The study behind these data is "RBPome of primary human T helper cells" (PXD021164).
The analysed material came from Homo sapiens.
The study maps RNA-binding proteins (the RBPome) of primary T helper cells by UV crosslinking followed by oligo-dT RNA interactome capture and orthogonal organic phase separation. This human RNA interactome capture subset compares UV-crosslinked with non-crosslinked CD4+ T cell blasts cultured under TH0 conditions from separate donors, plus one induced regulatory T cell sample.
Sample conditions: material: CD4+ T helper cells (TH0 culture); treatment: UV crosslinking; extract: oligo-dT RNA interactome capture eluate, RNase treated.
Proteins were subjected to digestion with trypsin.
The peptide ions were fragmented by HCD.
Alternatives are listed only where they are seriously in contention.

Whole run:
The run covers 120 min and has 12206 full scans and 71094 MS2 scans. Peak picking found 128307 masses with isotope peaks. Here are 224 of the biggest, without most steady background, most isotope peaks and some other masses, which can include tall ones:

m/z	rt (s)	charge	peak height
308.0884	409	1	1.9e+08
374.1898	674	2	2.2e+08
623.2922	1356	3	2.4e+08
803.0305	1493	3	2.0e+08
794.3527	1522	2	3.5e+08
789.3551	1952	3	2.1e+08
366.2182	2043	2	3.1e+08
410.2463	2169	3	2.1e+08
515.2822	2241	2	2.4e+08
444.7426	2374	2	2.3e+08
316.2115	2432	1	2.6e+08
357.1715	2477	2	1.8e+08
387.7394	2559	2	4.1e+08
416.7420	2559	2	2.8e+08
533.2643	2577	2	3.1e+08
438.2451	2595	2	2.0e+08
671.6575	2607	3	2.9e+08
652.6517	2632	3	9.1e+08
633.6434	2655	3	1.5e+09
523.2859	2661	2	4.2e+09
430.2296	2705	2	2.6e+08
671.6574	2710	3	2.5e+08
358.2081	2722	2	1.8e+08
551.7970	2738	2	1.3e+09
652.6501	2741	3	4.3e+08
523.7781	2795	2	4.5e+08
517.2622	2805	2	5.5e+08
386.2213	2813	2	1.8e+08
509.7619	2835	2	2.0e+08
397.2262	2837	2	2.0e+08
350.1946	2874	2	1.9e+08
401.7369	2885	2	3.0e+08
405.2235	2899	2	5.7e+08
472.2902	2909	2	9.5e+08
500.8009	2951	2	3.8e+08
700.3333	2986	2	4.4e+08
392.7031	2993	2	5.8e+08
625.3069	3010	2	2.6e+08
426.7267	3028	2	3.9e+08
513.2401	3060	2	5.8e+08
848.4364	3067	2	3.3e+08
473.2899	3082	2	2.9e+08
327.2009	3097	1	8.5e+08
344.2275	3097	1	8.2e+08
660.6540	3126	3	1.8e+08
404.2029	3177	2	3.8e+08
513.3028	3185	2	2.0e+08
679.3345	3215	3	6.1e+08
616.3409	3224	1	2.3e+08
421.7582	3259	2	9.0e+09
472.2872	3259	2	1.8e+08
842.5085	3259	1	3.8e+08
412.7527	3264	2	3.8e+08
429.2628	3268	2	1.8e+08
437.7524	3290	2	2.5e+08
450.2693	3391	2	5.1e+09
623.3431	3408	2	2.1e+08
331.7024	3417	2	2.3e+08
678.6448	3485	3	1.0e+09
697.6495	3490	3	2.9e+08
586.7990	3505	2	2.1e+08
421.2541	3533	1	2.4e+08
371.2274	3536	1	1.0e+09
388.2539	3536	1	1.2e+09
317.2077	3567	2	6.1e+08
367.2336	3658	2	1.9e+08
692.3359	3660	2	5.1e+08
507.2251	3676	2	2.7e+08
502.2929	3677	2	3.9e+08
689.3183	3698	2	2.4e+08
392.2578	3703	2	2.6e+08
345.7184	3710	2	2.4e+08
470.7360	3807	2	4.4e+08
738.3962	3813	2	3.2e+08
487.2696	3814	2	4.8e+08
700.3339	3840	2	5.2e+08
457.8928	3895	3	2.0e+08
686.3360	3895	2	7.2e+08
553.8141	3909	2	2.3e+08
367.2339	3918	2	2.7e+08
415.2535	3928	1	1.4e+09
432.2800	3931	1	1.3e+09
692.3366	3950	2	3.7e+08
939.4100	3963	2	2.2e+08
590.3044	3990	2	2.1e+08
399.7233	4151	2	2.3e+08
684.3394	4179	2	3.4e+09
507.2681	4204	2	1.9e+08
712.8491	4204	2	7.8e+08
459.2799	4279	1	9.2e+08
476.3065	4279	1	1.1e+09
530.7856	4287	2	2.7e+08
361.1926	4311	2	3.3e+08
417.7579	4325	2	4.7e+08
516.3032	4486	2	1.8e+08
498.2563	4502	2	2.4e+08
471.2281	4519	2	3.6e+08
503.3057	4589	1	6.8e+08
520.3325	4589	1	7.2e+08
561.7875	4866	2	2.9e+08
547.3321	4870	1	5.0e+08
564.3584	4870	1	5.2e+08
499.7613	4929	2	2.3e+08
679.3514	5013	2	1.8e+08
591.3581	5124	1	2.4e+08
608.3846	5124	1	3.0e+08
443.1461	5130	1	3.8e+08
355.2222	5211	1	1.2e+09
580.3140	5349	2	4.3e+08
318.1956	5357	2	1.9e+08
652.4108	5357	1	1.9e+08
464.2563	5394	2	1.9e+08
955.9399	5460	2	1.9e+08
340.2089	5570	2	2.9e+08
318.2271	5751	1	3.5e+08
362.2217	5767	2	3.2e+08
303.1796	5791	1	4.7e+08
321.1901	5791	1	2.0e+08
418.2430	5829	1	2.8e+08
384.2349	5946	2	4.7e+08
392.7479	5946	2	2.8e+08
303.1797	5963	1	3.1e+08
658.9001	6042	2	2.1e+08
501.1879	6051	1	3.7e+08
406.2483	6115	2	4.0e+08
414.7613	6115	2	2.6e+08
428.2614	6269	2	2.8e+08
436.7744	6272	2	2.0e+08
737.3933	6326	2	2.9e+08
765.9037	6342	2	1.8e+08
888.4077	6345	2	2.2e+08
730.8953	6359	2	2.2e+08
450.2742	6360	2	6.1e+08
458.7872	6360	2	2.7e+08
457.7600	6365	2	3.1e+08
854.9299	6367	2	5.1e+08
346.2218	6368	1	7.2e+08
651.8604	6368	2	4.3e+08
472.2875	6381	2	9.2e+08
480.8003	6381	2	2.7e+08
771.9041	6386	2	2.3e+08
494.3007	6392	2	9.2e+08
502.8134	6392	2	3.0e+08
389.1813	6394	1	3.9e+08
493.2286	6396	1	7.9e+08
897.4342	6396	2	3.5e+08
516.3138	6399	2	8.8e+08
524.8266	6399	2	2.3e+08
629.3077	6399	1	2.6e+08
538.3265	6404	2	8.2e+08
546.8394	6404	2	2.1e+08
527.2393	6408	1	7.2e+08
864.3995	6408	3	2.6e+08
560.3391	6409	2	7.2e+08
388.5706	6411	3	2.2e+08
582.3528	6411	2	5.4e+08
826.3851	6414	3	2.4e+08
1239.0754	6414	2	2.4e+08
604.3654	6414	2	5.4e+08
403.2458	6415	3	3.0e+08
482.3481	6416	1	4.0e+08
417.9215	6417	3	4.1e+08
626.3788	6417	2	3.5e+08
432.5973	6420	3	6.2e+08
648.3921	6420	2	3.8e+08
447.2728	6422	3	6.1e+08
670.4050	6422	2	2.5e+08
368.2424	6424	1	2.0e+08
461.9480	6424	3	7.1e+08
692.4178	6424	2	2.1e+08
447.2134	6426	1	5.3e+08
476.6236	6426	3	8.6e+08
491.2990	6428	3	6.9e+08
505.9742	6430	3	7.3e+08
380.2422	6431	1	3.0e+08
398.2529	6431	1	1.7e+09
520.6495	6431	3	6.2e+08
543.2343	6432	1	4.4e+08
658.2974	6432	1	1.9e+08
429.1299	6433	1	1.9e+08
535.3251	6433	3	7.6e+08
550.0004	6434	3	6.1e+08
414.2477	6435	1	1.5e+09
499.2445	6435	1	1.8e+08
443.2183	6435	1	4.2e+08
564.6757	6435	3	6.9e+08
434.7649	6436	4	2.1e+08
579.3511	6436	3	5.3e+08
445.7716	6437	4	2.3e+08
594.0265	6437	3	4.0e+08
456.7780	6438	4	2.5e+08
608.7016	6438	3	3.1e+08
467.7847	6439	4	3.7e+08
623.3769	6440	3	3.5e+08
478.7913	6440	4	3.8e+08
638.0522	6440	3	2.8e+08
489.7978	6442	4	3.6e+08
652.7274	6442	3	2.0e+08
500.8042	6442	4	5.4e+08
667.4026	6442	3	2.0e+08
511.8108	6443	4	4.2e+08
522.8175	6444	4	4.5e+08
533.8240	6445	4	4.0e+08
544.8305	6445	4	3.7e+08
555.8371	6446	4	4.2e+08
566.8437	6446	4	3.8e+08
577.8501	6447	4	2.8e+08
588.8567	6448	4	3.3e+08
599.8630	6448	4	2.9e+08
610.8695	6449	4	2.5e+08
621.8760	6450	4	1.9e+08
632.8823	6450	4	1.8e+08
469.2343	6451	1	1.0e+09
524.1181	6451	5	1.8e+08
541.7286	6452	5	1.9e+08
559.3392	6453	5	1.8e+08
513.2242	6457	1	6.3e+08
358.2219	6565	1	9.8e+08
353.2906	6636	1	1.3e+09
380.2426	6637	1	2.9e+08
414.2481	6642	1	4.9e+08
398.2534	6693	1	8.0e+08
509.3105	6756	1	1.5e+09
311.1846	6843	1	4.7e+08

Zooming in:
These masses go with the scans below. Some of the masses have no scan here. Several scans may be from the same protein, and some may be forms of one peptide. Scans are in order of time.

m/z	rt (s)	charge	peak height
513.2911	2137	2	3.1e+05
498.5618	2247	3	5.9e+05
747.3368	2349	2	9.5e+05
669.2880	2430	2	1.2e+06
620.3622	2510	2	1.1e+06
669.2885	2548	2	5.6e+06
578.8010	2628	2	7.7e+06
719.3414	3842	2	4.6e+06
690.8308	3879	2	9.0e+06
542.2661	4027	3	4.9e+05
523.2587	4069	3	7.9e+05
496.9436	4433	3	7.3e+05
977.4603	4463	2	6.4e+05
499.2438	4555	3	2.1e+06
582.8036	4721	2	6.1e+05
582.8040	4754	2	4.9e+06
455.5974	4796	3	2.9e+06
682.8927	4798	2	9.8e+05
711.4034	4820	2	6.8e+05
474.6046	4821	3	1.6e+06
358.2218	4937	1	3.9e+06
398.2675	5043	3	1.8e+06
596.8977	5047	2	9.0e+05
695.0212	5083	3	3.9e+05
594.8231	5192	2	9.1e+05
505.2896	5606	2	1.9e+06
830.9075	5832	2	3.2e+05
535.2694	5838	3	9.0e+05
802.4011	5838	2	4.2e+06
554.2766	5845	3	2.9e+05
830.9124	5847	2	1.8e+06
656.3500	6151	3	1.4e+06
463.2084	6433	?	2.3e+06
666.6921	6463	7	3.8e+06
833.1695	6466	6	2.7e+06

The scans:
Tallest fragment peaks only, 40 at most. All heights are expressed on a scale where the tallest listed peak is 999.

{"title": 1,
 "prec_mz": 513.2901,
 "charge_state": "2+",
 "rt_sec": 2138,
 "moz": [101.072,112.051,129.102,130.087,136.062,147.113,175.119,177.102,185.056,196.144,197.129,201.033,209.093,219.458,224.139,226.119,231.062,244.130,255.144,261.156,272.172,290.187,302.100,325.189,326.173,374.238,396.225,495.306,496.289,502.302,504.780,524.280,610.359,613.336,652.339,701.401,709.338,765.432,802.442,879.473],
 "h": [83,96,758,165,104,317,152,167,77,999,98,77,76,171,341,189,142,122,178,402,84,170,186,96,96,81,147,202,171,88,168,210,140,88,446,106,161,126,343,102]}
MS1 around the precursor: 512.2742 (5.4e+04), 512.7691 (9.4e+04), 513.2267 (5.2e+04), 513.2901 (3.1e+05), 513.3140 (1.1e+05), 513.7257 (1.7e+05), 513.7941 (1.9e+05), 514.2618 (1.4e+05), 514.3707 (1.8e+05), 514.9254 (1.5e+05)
Possible sequences: not identified

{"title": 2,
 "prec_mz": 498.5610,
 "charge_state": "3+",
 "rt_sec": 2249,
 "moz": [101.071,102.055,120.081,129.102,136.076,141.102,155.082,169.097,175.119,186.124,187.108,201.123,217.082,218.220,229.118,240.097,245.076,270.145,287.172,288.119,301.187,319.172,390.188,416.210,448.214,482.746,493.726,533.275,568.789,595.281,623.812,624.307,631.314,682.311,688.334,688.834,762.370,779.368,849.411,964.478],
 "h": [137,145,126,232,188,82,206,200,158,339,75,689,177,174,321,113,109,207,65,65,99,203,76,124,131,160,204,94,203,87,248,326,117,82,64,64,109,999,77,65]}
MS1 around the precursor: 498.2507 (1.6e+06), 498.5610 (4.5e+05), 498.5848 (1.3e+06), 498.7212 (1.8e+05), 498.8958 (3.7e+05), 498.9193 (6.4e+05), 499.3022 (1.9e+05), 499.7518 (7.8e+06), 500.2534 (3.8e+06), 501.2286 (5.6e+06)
Possible sequences:
1. DETGELSSADE(cam)KR | unlikely
2. DETGELSSAD(cam)EKR | unlikely
Too few site-determining ions to place the modification firmly.
From: Regulator of nonsense transcripts 1 (UPF1, Q92900), if the peptide is right
Peak labels, taking the likeliest candidate: 217.08 (a2), 175.12 (y1), 102.06 (Imm-E), 416.21 (y7-H2O(2+)), 762.37 (y6), 245.08 (b2), 849.41 (y7)

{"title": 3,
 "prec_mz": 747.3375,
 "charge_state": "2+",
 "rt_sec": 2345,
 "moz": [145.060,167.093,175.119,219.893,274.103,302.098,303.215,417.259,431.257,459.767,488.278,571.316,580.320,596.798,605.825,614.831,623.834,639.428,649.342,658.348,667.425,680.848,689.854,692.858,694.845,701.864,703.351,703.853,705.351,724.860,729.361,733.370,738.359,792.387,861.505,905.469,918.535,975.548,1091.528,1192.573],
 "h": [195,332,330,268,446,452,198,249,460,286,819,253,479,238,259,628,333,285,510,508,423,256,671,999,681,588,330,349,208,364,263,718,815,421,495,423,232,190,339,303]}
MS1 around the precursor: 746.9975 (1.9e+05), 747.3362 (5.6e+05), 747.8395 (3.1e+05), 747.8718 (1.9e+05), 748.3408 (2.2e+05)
Possible sequences:
1. DE(cam)TGELSSADEKR | possible
2. D(cam)ETGELSSADEKR | unlikely
3. (cam)-DETGELSSADEKR | unlikely
Too few site-determining ions to place the modification firmly.
From: Regulator of nonsense transcripts 1 (UPF1, Q92900), if the peptide is right
Peak labels, taking the likeliest candidate: 302.10 (b2), 274.10 (a2), 905.47 (y8), 792.39 (y7), 1091.53 (y10), 175.12 (y1), 1192.57 (y11), 596.80 (y11(2+)), 705.35 (y6), 303.22 (y2)

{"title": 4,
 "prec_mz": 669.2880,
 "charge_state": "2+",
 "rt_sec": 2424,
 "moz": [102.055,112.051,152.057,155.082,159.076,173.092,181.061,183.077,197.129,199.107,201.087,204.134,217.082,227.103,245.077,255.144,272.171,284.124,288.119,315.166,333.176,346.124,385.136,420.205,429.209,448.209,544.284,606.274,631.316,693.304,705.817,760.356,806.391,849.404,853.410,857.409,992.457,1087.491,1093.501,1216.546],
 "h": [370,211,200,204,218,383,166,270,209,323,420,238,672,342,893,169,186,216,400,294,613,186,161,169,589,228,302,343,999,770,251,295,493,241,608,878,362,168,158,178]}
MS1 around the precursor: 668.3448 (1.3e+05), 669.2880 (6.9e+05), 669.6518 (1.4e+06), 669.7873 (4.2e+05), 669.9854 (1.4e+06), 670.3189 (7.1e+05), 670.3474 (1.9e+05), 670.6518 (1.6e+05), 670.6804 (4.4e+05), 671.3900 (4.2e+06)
Possible sequences:
1. DETGELSSADE(cam)K | possible
2. DETGELSSADEK(cam) | unlikely
Too few site-determining ions to place the modification firmly.
From: Regulator of nonsense transcripts 1 (UPF1, Q92900), if the peptide is right
Peak labels, taking the likeliest candidate: 245.08 (b2), 693.30 (y6), 217.08 (a2), 333.18 (y2), 806.39 (y7), 288.12 (ETG internal), 102.06 (Imm-E), 992.46 (y9), 606.27 (y5), 315.17 (y2-H2O), 448.21 (y3), 346.12 (b3), 385.14 (b4-H2O), 1093.50 (y10)

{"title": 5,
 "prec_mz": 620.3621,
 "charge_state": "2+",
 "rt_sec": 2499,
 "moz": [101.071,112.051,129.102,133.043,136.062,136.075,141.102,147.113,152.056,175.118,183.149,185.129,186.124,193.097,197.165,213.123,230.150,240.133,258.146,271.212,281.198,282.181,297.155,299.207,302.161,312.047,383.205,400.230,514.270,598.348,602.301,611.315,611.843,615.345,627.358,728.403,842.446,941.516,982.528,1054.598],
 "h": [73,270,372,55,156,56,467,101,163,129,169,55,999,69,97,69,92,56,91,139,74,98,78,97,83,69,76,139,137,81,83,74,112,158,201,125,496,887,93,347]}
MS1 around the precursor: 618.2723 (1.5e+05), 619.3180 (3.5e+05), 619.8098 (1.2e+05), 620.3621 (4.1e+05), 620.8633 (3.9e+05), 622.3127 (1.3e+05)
Possible sequences:
1. (cam)-KLVNTINPGAR | likely
2. K(cam)LVNTINPGAR | unlikely
Too few site-determining ions to place the modification firmly.
From: Regulator of nonsense transcripts 1 (UPF1, Q92900)
Peak labels, taking the likeliest candidate: 186.12 (b1), 941.52 (y9), 842.45 (y8), 1054.60 (y10), 627.36 (y6), 400.23 (y4), 271.21 (a2), 514.27 (y5), 175.12 (y1), 728.40 (y7), 611.84 (precursor-NH3(2+)), 282.18 (b2-NH3), 299.21 (b2), 383.21 (y4-NH3), 281.20 (b2-H2O)

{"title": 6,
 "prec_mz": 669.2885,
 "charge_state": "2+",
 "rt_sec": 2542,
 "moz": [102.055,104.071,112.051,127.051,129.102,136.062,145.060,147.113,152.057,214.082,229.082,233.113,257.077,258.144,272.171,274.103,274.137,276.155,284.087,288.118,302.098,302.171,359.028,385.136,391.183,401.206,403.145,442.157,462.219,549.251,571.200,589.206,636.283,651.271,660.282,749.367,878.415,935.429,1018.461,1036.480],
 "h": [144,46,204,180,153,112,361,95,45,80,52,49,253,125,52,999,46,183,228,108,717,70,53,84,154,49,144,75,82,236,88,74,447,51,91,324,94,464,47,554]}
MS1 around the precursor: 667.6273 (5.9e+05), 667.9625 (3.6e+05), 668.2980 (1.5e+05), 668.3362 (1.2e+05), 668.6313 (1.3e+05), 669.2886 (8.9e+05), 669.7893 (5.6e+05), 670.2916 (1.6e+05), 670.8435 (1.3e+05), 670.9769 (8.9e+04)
Possible sequences:
1. DE(cam)TGELSSADEK | unlikely
2. (cam)-DETGELSSADEK | unlikely
3. D(cam)ETGELSSADEK | unlikely
Too few site-determining ions to place the modification firmly.
From: Regulator of nonsense transcripts 1 (UPF1, Q92900), if the peptide is right
Peak labels, taking the likeliest candidate: 274.10 (a2), 302.10 (b2), 1036.48 (y10), 935.43 (y9), 636.28 (y6), 749.37 (y7), 549.25 (y5), 284.09 (b2-H2O), 276.16 (y2), 391.18 (y3), 129.10 (y1-H2O), 403.15 (b3), 102.06 (Imm-E), 258.14 (y2-H2O), 288.12 (E(cam)T internal), 147.11 (y1), 878.42 (y8), 660.28 (precursor-H2O(2+)), 571.20 (b5-H2O), 385.14 (b3-H2O), 462.22 (y4), 442.16 (b4-H2O), 589.21 (b5), 1018.46 (y10-H2O)

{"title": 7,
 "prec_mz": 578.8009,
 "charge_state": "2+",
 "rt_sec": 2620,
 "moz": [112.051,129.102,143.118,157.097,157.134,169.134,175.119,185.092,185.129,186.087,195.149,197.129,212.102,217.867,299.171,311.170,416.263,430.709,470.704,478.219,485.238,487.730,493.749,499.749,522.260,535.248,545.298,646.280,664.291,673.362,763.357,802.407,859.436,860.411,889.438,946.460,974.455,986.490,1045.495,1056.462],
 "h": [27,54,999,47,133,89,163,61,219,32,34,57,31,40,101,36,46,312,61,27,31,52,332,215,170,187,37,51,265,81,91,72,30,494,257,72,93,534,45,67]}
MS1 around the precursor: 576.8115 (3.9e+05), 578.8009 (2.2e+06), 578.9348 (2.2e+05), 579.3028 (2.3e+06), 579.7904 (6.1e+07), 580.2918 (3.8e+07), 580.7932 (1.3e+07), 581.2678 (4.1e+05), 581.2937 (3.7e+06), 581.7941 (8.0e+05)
Possible sequences: no confident match

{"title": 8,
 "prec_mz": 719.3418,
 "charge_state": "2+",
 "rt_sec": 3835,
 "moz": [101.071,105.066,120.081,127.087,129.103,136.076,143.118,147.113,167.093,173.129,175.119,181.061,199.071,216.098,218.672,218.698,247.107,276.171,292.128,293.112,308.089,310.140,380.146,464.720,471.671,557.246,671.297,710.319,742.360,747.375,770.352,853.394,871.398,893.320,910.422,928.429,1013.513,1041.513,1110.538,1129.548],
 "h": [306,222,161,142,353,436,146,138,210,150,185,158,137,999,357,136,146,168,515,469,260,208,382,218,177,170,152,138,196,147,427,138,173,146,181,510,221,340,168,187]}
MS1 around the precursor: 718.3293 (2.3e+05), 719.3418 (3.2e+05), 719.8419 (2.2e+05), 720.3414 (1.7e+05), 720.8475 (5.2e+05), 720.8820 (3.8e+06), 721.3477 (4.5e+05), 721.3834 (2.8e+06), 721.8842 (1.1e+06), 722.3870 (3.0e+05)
Possible sequences:
1. AYQH(cam)GGVTGLSQY | likely
2. (cam)-AYQHGGVTGLSQY | unlikely
Too few site-determining ions to place the modification firmly.
From: Regulator of nonsense transcripts 1 (UPF1, Q92900), if the peptide is right
Peak labels, taking the likeliest candidate: 292.13 (y2-H2O), 928.43 (b9), 293.11 (y2-NH3), 136.08 (Imm-Y), 770.35 (b7), 380.15 (y3-NH3), 1041.51 (b10), 101.07 (Imm-Q), 1013.51 (a10), 464.72 (b9(2+)), 310.14 (y2), 742.36 (a7), 910.42 (b9-H2O), 871.40 (b8), 557.25 (b4), 1110.54 (b11-H2O), 671.30 (b6), 853.39 (b8-H2O)

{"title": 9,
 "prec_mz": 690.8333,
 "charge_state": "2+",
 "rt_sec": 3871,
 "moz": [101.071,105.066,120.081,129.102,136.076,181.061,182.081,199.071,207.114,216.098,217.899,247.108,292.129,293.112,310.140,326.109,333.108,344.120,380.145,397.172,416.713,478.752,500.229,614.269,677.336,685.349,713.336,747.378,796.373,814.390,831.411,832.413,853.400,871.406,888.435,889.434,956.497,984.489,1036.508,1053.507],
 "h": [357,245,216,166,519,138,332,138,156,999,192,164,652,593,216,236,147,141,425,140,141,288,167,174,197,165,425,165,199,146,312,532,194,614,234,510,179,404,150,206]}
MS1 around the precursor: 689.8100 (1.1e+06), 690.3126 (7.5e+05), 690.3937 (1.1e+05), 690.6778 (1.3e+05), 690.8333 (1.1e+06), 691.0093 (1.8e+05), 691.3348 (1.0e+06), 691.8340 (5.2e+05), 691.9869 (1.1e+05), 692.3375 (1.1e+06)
Possible sequences:
1. AYQHGGVTGLSQY | confident
From: Regulator of nonsense transcripts 1 (UPF1, Q92900)
Peak labels: 216.10 (SQ internal), 292.13 (y2-H2O), 871.41 (b9), 293.11 (y2-NH3), 136.08 (Imm-Y), 380.15 (y3-NH3), 713.34 (b7), 984.49 (b10), 101.07 (Imm-Q), 182.08 (y1), 310.14 (y2), 1053.51 (b11-H2O), 796.37 (b8-H2O), 853.40 (b9-H2O), 956.50 (a10), 614.27 (b6), 500.23 (b4), 207.11 (a2), 814.39 (b8), 397.17 (y3)

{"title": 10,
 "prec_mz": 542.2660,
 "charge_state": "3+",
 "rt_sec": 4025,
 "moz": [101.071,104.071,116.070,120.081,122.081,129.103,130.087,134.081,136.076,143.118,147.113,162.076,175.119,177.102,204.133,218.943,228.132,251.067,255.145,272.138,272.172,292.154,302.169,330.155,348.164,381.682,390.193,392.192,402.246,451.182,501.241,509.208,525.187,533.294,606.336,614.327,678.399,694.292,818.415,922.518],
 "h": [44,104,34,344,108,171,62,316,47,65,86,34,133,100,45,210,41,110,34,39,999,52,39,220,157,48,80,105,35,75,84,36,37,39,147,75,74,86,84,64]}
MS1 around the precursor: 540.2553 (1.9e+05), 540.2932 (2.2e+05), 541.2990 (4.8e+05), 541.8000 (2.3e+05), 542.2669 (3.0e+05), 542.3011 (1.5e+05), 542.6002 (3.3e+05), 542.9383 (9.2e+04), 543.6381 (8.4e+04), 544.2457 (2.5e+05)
Possible sequences:
1. (cam)-ANEHQGIGFLNDPR | possible
2. ANEH(cam)QGIGFLNDPR | unlikely
3. ANE(cam)HQGIGFLNDPR | unlikely
Too few site-determining ions to place the modification firmly.
From: Regulator of nonsense transcripts 1 (UPF1, Q92900), if the peptide is right
Peak labels, taking the likeliest candidate: 272.17 (y2), 120.08 (Imm-F), 175.12 (y1), 694.29 (b6), 501.24 (y4), 818.42 (y7), 614.33 (y5), 101.07 (a1), 228.13 (LN internal), 509.21 (b4), 255.15 (y2-NH3)

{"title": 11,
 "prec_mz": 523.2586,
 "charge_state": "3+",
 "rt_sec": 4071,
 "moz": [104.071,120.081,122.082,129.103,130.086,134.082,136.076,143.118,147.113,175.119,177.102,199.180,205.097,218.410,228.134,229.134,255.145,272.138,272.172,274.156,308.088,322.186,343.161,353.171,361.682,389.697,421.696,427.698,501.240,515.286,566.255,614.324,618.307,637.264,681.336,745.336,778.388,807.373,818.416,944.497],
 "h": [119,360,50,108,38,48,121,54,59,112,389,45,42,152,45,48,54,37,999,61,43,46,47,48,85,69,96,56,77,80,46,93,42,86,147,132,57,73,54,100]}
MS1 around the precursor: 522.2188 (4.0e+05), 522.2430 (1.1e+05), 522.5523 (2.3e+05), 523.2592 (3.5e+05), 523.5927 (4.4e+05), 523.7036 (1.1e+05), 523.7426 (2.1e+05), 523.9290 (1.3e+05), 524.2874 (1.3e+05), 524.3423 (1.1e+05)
Possible sequences:
1. ANEHQGIGFLNDPR | confident
From: Regulator of nonsense transcripts 1 (UPF1, Q92900)
Peak labels: 272.17 (y2), 177.10 (GF-CO internal), 120.08 (Imm-F), 175.12 (y1), 614.32 (y5), 637.26 (b6), 501.24 (y4), 807.37 (b8), 818.42 (y7), 255.15 (y2-NH3), 343.16 (LND internal), 228.13 (LN internal), 205.10 (GF internal)

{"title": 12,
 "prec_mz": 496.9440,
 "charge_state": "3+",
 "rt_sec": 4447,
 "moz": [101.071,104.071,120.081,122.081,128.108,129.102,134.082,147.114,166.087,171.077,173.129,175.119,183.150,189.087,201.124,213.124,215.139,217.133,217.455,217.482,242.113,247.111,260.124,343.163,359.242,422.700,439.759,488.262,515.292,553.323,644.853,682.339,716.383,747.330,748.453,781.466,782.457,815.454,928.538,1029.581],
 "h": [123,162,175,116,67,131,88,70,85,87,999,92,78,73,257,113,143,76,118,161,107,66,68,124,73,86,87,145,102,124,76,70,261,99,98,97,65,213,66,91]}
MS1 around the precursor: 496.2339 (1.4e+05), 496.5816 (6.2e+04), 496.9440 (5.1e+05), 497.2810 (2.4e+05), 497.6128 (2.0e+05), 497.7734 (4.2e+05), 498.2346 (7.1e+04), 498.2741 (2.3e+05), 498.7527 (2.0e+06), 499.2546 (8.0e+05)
Possible sequences:
1. TVTSATIVYH(cam)LAR | probable
From: Regulator of nonsense transcripts 1 (UPF1, Q92900)
Peak labels: 173.13 (a2), 716.38 (y5), 201.12 (b2), 815.45 (y6), 215.14 (TI internal), 553.32 (y4), 242.11 (TSA-H2O internal), 515.29 (y8(2+)), 175.12 (y1), 1029.58 (y8), 171.08 (TS-H2O internal), 644.85 (y11(2+)), 189.09 (TS internal), 359.24 (y3), 260.12 (TSA internal), 928.54 (y7)

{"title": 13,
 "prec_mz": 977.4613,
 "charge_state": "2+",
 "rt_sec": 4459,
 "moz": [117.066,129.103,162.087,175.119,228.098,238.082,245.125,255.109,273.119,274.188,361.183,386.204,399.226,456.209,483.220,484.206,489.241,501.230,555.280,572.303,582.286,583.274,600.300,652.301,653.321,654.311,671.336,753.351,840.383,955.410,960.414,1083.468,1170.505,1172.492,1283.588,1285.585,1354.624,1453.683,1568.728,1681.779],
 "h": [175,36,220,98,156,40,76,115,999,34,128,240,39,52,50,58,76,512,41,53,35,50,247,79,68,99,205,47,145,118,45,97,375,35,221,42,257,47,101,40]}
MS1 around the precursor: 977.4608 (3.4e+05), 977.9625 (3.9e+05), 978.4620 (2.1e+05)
Possible sequences:
1. (cam)-SQIDVALSQDSTYQGER | possible
From: Regulator of nonsense transcripts 1 (UPF1, Q92900), if the peptide is right
Peak labels: 273.12 (b2), 501.23 (b4), 1170.51 (y10), 1354.62 (y12), 600.30 (b5), 386.20 (b3), 1283.59 (y11), 671.34 (b6), 117.07 (a1), 840.38 (y7), 361.18 (y3), 955.41 (y8), 255.11 (b2-H2O), 1568.73 (y14), 654.31 (b6-NH3), 175.12 (y1), 1083.47 (y9), 652.30 (y5), 489.24 (y4), 245.13 (a2), 653.32 (b6-H2O), 484.21 (b4-NH3), 572.30 (a5), 483.22 (b4-H2O), 583.27 (b5-NH3), 753.35 (y6), 1453.68 (y13), 1285.59 (b12-NH3), 399.23 (IDVA internal), 582.29 (b5-H2O)

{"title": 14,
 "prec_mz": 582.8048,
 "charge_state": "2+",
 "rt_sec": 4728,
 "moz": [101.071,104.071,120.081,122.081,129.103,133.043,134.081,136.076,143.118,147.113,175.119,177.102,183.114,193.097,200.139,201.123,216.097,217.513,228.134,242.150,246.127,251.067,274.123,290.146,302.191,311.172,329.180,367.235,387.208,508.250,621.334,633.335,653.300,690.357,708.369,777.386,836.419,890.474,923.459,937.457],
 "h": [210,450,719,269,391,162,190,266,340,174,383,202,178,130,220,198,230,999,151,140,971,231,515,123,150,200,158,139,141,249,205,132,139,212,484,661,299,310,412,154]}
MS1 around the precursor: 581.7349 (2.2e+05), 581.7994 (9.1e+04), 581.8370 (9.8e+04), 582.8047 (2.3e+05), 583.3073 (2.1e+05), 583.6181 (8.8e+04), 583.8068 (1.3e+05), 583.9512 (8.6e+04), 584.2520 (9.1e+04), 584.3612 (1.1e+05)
Possible sequences:
1. AGLSQSLFE(cam)R | likely
From: Regulator of nonsense transcripts 1 (UPF1, Q92900), if the peptide is right
Peak labels: 120.08 (Imm-F), 708.37 (y5), 923.46 (y7), 175.12 (y1), 836.42 (y6), 508.25 (y3), 690.36 (y5-H2O), 101.07 (a2), 621.33 (y4), 311.17 (b4-H2O), 329.18 (b4), 242.15 (b3)

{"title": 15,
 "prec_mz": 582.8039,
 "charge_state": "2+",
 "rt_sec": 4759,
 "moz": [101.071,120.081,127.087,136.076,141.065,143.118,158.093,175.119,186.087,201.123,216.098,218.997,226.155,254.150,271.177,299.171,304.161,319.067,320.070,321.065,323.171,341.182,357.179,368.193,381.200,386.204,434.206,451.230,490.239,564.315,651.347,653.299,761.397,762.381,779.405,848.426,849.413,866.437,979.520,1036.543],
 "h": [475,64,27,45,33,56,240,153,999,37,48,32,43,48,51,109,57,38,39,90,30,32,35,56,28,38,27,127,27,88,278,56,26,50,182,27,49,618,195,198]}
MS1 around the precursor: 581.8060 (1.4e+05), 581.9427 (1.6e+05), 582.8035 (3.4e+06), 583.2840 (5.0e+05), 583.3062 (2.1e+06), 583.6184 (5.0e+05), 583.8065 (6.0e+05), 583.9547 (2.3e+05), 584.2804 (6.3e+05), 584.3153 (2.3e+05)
Possible sequences:
1. (cam)-AGLSQSLFER | probable
From: Regulator of nonsense transcripts 1 (UPF1, Q92900)
Peak labels: 186.09 (b2), 866.44 (y7), 101.07 (a1), 651.35 (y5), 158.09 (a2), 1036.54 (y9), 979.52 (y8), 779.41 (y6), 175.12 (y1), 451.23 (y3), 299.17 (b3), 564.32 (y4), 120.08 (Imm-F), 304.16 (y2), 368.19 (b4-H2O), 271.18 (a3), 762.38 (y6-NH3), 849.41 (y7-NH3), 216.10 (SQ internal), 386.20 (b4), 201.12 (LS internal), 381.20 (y6-H2O(2+)), 434.21 (y3-NH3), 848.43 (y7-H2O), 761.40 (y6-H2O)

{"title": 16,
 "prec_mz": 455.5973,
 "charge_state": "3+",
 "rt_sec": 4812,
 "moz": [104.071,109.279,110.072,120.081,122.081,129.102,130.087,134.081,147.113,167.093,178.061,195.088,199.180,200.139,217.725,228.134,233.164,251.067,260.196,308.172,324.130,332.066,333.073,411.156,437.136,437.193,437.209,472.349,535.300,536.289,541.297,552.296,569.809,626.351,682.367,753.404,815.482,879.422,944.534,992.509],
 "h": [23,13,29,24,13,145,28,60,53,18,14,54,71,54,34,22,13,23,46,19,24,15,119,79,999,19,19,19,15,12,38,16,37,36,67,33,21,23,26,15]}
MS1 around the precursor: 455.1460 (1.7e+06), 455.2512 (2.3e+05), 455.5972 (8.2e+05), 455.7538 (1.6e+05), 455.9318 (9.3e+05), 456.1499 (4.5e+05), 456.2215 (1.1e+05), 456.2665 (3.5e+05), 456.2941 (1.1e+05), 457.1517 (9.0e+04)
Possible sequences:
1. LLGHEVEDVIIK | confident
From: Regulator of nonsense transcripts 1 (UPF1, Q92900)
Peak labels: 129.10 (y1-H2O), 199.18 (a2), 147.11 (y1), 260.20 (y2), 541.30 (y9(2+)), 569.81 (y10(2+)), 626.35 (y11(2+)), 110.07 (Imm-H), 130.09 (y1-NH3), 944.53 (y8), 815.48 (y7), 472.35 (y4), 992.51 (b9)

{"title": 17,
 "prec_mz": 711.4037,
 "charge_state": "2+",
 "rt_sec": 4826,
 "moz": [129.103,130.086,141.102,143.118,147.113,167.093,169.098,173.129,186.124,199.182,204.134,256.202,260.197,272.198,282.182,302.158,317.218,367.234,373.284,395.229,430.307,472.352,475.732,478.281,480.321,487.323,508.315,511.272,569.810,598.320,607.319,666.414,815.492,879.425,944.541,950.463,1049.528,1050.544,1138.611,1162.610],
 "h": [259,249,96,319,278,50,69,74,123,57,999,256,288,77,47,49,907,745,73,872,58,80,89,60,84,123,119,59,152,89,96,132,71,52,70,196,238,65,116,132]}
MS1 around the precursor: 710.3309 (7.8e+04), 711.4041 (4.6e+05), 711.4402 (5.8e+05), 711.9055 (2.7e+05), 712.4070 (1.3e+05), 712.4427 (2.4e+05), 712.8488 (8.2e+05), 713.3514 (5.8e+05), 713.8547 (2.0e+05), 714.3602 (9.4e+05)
Compared with scan 16, this peptide measures about 57.02 Da heavier. The peaks in common include scan 16's y1, y2, y4, y7 and y8. Moved by the same mass, divided by the ion's charge: that scan's b9 to 1049.53, y9(2+) to 569.81, y10(2+) to 598.32.
Possible sequences:
1. LLGH(cam)EVEDVIIK | likely
From: Regulator of nonsense transcripts 1 (UPF1, Q92900), if the peptide is right
Peak labels: 260.20 (y2), 147.11 (y1), 129.10 (y1-H2O), 256.20 (a3), 130.09 (y1-NH3), 1049.53 (b9), 950.46 (b8), 569.81 (y9(2+)), 1162.61 (b10), 1138.61 (y9), 607.32 (b5), 598.32 (y10(2+)), 475.73 (b8(2+)), 472.35 (y4), 373.28 (y3), 815.49 (y7), 944.54 (y8), 478.28 (b4), 199.18 (a2)

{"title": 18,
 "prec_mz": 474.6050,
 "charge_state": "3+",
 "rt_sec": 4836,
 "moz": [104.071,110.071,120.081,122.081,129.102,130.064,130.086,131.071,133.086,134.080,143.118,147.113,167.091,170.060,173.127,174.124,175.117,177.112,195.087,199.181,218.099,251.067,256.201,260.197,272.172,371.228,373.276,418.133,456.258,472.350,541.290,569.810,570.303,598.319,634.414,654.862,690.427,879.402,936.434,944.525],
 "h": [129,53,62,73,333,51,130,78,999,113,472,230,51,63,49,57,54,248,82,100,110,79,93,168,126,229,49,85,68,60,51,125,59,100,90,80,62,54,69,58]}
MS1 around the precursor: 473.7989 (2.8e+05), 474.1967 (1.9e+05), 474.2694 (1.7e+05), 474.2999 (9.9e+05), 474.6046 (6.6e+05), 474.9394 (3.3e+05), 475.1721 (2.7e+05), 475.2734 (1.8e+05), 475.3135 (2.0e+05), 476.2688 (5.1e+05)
Relative to scan 16, the neutral mass is about 57.02 Da heavier. Shared peaks include scan 16's y1, y2, y4 and y8. Shifted by that mass, divided by the ion's charge: that scan's y9(2+) to 569.81, y10(2+) to 598.32, y11(2+) to 654.86.
Possible sequences:
1. LLGH(cam)EVEDVIIK | possible
2. LLGHEVE(cam)DVIIK | unlikely
Too few site-determining ions to place the modification firmly.
From: Regulator of nonsense transcripts 1 (UPF1, Q92900), if the peptide is right
Peak labels, taking the likeliest candidate: 129.10 (y1-H2O), 147.11 (y1), 260.20 (y2), 130.09 (y1-NH3), 569.81 (y9(2+)), 598.32 (y10(2+)), 199.18 (a2), 256.20 (a3), 654.86 (y11(2+)), 472.35 (y4), 944.53 (y8), 110.07 (Imm-H)

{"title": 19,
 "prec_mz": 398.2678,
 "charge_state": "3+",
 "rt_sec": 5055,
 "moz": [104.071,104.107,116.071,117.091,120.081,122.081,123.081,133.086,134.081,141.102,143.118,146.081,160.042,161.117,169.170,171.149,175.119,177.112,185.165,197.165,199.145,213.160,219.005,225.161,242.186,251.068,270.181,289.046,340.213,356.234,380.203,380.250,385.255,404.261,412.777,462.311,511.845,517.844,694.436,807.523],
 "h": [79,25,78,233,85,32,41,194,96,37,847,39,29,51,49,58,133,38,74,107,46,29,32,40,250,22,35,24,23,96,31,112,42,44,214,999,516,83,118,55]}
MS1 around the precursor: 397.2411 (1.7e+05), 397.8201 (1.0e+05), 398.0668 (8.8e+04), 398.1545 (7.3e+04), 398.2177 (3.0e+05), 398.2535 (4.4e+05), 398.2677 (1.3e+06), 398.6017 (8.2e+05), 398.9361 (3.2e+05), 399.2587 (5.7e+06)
Possible sequences:
1. (cam)-LVVLGIRPIR | probable
From: Regulator of nonsense transcripts 1 (UPF1, Q92900)
Peak labels: 462.31 (y8(2+)), 143.12 (a1), 511.85 (y9(2+)), 242.19 (a2), 412.78 (y7(2+)), 175.12 (y1), 694.44 (y6-NH3), 356.23 (y6(2+)), 185.17 (VL-CO internal), 171.15 (VV-CO internal), 807.52 (y7-NH3), 199.15 (VV internal), 404.26 (y7-NH3(2+)), 385.26 (y3), 270.18 (b2), 213.16 (VL internal)

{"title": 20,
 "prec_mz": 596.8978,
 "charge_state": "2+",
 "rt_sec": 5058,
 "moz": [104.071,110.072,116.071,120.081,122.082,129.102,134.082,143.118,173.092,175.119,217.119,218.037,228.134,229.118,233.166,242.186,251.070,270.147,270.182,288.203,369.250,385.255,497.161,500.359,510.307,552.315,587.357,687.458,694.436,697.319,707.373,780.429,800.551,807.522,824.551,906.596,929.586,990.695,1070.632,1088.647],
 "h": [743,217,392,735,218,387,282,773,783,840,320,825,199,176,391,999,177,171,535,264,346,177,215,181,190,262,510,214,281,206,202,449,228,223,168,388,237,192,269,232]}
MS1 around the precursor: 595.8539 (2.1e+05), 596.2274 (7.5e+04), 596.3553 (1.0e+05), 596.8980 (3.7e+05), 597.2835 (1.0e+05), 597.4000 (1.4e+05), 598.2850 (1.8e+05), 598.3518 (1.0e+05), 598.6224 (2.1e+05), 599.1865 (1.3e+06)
The same neutral mass as scan 19, in a different charge state and at about the same time. Shared peaks include that scan's b2, y1 and y3.
Possible sequences:
1. (cam)-LVVLGIRPIR | likely
From: Regulator of nonsense transcripts 1 (UPF1, Q92900), if the peptide is right
Peak labels: 242.19 (a2), 175.12 (y1), 143.12 (a1), 270.18 (b2), 906.60 (y8-NH3), 369.25 (b3), 694.44 (y6-NH3), 288.20 (y2), 807.52 (y7-NH3), 385.26 (y3), 824.55 (y7)

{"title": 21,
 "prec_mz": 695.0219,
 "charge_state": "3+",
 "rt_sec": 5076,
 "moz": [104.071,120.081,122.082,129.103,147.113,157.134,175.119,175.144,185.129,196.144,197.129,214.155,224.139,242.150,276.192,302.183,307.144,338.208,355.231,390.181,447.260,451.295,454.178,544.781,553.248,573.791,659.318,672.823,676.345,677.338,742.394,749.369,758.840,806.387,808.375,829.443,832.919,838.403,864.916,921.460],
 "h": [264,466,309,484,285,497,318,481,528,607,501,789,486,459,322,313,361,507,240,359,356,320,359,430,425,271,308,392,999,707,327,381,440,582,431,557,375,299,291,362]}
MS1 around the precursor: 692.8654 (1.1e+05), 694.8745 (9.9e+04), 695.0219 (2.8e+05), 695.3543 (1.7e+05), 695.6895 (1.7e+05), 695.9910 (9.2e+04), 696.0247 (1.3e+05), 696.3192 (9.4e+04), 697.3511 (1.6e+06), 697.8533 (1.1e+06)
Possible sequences:
1. QLILVGDHC(cam)QLGPVVM(ox)C(cam)K | confident
From: Regulator of nonsense transcripts 1 (UPF1, Q92900)
Peak labels: 214.16 (a2), 806.39 (y7), 338.21 (b3-NH3), 197.13 (PV internal), 224.14 (b2-H2O), 129.10 (y1-H2O), 242.15 (b2), 758.84 (y13(2+)), 808.38 (y14(2+)), 553.25 (y4), 749.37 (y6), 832.92 (y15-CH4SO(2+)), 921.46 (y16(2+)), 307.14 (y2), 454.18 (y3), 390.18 (y3-CH4SO), 742.39 (y7-CH4SO), 451.30 (b4-NH3), 864.92 (y15(2+)), 147.11 (y1), 573.79 (b10-H2O(2+)), 355.23 (b3)

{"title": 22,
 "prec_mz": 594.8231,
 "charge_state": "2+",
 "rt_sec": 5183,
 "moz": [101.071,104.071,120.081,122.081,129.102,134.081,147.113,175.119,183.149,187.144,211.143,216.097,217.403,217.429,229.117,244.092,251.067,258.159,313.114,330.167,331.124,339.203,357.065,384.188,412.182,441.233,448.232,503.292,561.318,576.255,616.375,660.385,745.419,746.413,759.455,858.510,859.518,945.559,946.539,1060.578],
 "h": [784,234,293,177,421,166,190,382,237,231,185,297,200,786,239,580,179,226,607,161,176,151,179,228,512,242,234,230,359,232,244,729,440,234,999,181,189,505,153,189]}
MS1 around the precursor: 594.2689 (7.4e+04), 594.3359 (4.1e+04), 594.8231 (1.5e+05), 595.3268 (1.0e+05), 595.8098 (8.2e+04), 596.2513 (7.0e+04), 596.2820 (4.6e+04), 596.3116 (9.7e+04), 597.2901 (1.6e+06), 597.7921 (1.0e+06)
Possible sequences:
1. (cam)-ADSVVVLLC(cam)R | likely
2. AD(cam)SVVVLLC(cam)R | unlikely
Too few site-determining ions to place the modification firmly.
From: Regulator of nonsense transcripts 1 (UPF1, Q92900)
Peak labels, taking the likeliest candidate: 759.46 (y6), 101.07 (a1), 660.39 (y5), 313.11 (b3-H2O), 244.09 (b2), 412.18 (b4-H2O), 945.56 (y8), 175.12 (y1), 561.32 (y4), 216.10 (a2), 448.23 (y3), 859.52 (y7 isotope), 1060.58 (y9), 858.51 (y7), 331.12 (b3)

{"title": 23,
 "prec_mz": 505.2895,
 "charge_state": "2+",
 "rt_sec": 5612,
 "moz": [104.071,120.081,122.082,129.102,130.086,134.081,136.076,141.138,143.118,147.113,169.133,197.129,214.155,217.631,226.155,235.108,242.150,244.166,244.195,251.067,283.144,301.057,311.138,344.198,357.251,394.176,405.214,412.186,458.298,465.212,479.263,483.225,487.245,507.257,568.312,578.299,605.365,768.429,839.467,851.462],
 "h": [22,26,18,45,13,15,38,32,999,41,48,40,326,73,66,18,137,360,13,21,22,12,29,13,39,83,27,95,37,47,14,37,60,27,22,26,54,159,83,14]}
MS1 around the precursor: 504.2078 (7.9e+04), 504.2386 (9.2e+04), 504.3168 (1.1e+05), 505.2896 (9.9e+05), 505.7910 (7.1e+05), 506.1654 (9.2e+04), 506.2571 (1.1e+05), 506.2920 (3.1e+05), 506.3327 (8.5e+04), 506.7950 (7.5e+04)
Possible sequences:
1. (cam)-IAYFTLPK | probable
From: Regulator of nonsense transcripts 1 (UPF1, Q92900)
Peak labels: 143.12 (a1), 244.17 (y2), 214.16 (a2), 768.43 (y6), 242.15 (b2), 412.19 (YFT internal), 394.18 (YFT-H2O internal), 839.47 (y7), 226.16 (y2-H2O), 605.37 (y5), 129.10 (y1-H2O), 147.11 (y1), 357.25 (y3), 136.08 (Imm-Y), 483.23 (AYFT internal), 458.30 (y4), 311.14 (YF internal), 405.21 (b3), 120.08 (Imm-F), 283.14 (YF-CO internal), 235.11 (AY internal), 130.09 (y1-NH3)

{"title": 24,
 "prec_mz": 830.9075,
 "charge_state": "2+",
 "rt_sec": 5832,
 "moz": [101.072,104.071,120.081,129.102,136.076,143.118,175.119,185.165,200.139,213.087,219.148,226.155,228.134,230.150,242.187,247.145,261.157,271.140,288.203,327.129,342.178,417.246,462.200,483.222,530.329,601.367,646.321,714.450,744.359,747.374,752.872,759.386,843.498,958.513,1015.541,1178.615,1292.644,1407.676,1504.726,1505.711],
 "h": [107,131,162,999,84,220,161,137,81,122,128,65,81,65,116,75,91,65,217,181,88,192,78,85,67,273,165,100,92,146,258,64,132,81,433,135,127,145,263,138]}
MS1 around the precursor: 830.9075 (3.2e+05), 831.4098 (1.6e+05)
Possible sequences: unassigned

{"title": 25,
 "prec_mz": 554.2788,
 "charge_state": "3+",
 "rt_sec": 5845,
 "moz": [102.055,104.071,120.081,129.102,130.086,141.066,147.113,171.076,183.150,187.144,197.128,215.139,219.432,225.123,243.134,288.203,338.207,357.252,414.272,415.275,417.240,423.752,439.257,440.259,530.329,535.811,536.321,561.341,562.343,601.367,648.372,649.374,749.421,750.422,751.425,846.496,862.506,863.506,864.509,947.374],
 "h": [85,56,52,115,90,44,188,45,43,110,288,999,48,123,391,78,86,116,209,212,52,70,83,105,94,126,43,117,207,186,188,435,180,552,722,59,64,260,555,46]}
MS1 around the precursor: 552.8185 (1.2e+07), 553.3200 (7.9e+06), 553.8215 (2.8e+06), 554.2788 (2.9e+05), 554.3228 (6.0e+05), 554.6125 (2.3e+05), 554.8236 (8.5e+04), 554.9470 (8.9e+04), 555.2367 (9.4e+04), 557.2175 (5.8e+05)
Possible sequences:
1. VPDNYGDE(cam)IAIELR | unlikely
2. VPDNYGD(cam)EIAIELR | unlikely
3. VPD(cam)NYGDEIAIELR | unlikely
Too few site-determining ions to place the modification firmly.
From: Regulator of nonsense transcripts 1 (UPF1, Q92900), if the peptide is right
Peak labels, taking the likeliest candidate: 197.13 (b2), 601.37 (y5), 530.33 (y4), 102.06 (Imm-E), 288.20 (y2), 947.37 (b8)

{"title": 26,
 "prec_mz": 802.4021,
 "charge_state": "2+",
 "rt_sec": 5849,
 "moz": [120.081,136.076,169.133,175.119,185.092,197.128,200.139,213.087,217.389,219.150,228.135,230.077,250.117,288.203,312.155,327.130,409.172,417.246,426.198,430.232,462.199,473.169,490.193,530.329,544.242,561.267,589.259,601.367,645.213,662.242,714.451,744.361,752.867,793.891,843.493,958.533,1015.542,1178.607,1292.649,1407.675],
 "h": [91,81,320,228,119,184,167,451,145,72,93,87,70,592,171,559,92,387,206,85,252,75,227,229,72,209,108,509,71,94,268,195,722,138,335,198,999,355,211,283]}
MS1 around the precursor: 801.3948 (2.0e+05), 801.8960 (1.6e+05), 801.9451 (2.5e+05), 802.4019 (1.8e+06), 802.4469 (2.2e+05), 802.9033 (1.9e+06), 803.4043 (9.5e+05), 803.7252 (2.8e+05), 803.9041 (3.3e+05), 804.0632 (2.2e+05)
Possible sequences:
1. VPDNYGDEIAIELR | confident
From: Regulator of nonsense transcripts 1 (UPF1, Q92900)
Peak labels: 1015.54 (y9), 752.87 (y13(2+)), 288.20 (y2), 327.13 (PDN internal), 601.37 (y5), 213.09 (PD internal), 417.25 (y3), 1178.61 (y10), 843.49 (y7), 169.13 (a2), 1407.68 (y12), 714.45 (y6), 530.33 (y4), 175.12 (y1), 490.19 (PDNY internal), 1292.65 (y11), 561.27 (a5), 426.20 (b4), 744.36 (y13-NH3(2+)), 197.13 (b2), 312.16 (b3), 793.89 (precursor-NH3(2+)), 185.09 (PD-CO internal), 589.26 (b5), 662.24 (PDNYGD internal), 409.17 (b4-NH3), 230.08 (DN internal), 136.08 (Imm-Y)

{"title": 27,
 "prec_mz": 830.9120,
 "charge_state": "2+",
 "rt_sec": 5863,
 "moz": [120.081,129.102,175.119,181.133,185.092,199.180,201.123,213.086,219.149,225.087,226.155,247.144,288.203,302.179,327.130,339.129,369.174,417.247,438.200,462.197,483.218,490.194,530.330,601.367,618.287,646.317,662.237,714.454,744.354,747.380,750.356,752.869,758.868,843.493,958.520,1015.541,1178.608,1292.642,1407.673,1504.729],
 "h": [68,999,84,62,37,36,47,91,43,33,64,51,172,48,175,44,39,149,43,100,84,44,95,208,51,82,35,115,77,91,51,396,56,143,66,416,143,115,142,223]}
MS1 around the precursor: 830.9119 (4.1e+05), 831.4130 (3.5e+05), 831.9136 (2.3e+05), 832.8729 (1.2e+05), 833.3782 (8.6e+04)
Compared with scan 26, the neutral mass is about 57.02 Da heavier. Recurring here: scan 26's y5, y6, y7, y9, y10, y11, y12 and y13(2+). Moved by the same mass: scan 26's b3 to 369.17, b4 to 483.22.
Possible sequences:
1. (cam)-VPDNYGDEIAIELR | probable
From: Regulator of nonsense transcripts 1 (UPF1, Q92900)
Peak labels: 129.10 (a1), 1015.54 (y9), 752.87 (y13(2+)), 1504.73 (y13), 601.37 (y5), 327.13 (PDN internal), 288.20 (y2), 417.25 (y3), 843.49 (y7), 1178.61 (y10), 1407.67 (y12), 714.45 (y6), 1292.64 (y11), 530.33 (y4), 213.09 (PD internal), 483.22 (b4), 175.12 (y1), 744.35 (y13-NH3(2+)), 958.52 (y8), 226.16 (a2), 490.19 (PDNY internal), 369.17 (b3), 185.09 (PD-CO internal), 662.24 (PDNYGD internal)

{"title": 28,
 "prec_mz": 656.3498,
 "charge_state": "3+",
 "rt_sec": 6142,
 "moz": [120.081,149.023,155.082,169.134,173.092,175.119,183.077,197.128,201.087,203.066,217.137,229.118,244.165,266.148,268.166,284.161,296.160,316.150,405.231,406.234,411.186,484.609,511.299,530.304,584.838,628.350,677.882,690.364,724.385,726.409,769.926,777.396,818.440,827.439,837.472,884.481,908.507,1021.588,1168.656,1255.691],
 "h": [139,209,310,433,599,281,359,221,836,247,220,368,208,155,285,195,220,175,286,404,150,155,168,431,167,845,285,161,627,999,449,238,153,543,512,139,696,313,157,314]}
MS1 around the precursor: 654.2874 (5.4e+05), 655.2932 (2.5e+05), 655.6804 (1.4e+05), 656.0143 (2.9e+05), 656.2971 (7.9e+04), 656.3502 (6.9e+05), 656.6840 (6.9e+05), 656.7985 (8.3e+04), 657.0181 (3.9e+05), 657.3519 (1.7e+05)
Possible sequences:
1. EAIDSPVSFLALH(cam)NQIR | probable
From: Regulator of nonsense transcripts 1 (UPF1, Q92900)
Peak labels: 726.41 (y12(2+)), 628.35 (y10(2+)), 201.09 (b2), 908.51 (y7), 724.39 (y5), 173.09 (a2), 827.44 (y14(2+)), 837.47 (y6), 769.93 (y13(2+)), 169.13 (PV-CO internal), 530.30 (y4), 229.12 (ID internal), 183.08 (b2-H2O), 1255.69 (y10), 1021.59 (y8), 677.88 (y11(2+)), 175.12 (y1), 203.07 (DS internal), 197.13 (PV internal), 296.16 (b3-H2O), 284.16 (SPV internal), 316.15 (IDS internal), 511.30 (y8(2+)), 584.84 (y9(2+)), 1168.66 (y9), 266.15 (SPV-H2O internal), 818.44 (y14-H2O(2+)), 411.19 (b4-H2O), 120.08 (Imm-F)

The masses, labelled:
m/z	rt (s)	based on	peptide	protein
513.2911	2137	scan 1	unassigned	-
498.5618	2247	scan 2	DETGELSSADE(cam)KR (only a guess)	UPF1, if the peptide is right
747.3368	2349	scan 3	DE(cam)TGELSSADEKR (only a guess)	UPF1, if the peptide is right
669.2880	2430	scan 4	DETGELSSADE(cam)K (only a guess)	UPF1, if the peptide is right
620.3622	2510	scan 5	(cam)-KLVNTINPGAR (site uncertain)	UPF1
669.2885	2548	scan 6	DE(cam)TGELSSADEK (only a guess)	UPF1, if the peptide is right
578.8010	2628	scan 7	unassigned	-
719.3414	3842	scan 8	AYQH(cam)GGVTGLSQY (uncertain)	UPF1, if the peptide is right
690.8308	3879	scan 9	AYQHGGVTGLSQY	UPF1
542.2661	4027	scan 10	(cam)-ANEHQGIGFLNDPR (only a guess)	UPF1, if the peptide is right
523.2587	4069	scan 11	ANEHQGIGFLNDPR	UPF1
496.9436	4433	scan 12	TVTSATIVYH(cam)LAR	UPF1
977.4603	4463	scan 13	(cam)-SQIDVALSQDSTYQGER (only a guess)	UPF1, if the peptide is right
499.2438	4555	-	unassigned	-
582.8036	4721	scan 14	AGLSQSLFE(cam)R (uncertain)	UPF1, if the peptide is right
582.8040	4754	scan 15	(cam)-AGLSQSLFER	UPF1
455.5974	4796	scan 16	LLGHEVEDVIIK	UPF1
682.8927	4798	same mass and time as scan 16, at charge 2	LLGHEVEDVIIK	UPF1
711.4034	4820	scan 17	LLGH(cam)EVEDVIIK (uncertain)	UPF1, if the peptide is right
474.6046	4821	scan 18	LLGH(cam)EVEDVIIK (uncertain)	UPF1, if the peptide is right
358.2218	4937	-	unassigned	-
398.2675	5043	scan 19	(cam)-LVVLGIRPIR	UPF1
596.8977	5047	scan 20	(cam)-LVVLGIRPIR (uncertain)	UPF1, if the peptide is right
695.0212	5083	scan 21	QLILVGDHC(cam)QLGPVVM(ox)C(cam)K	UPF1
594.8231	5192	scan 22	(cam)-ADSVVVLLC(cam)R (site uncertain)	UPF1
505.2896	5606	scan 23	(cam)-IAYFTLPK	UPF1
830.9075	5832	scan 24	unassigned	-
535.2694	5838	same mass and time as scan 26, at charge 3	VPDNYGDEIAIELR	UPF1
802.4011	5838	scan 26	VPDNYGDEIAIELR	UPF1
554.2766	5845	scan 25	VPDNYGDE(cam)IAIELR (only a guess)	UPF1, if the peptide is right
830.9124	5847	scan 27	(cam)-VPDNYGDEIAIELR	UPF1
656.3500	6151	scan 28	EAIDSPVSFLALH(cam)NQIR	UPF1
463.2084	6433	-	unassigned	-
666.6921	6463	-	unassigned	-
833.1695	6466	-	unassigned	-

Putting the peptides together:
- Scans 5, 9, 11, 12, 15, 16, 19, 21, 22, 23, 26, 27 and 28: 12 peptides of Regulator of nonsense transcripts 1 (UPF1, Q92900). These scans cover residues 201-210, 342-349, 394-407, 456-467, 510-522, 561-577, 667-684, 689-708, 855-868, 929-939 and 1117-1129 of its 1129 residues. Scans 2, 3, 4, 6, 8, 10, 13, 14, 17, 18, 20 and 25 may belong here too.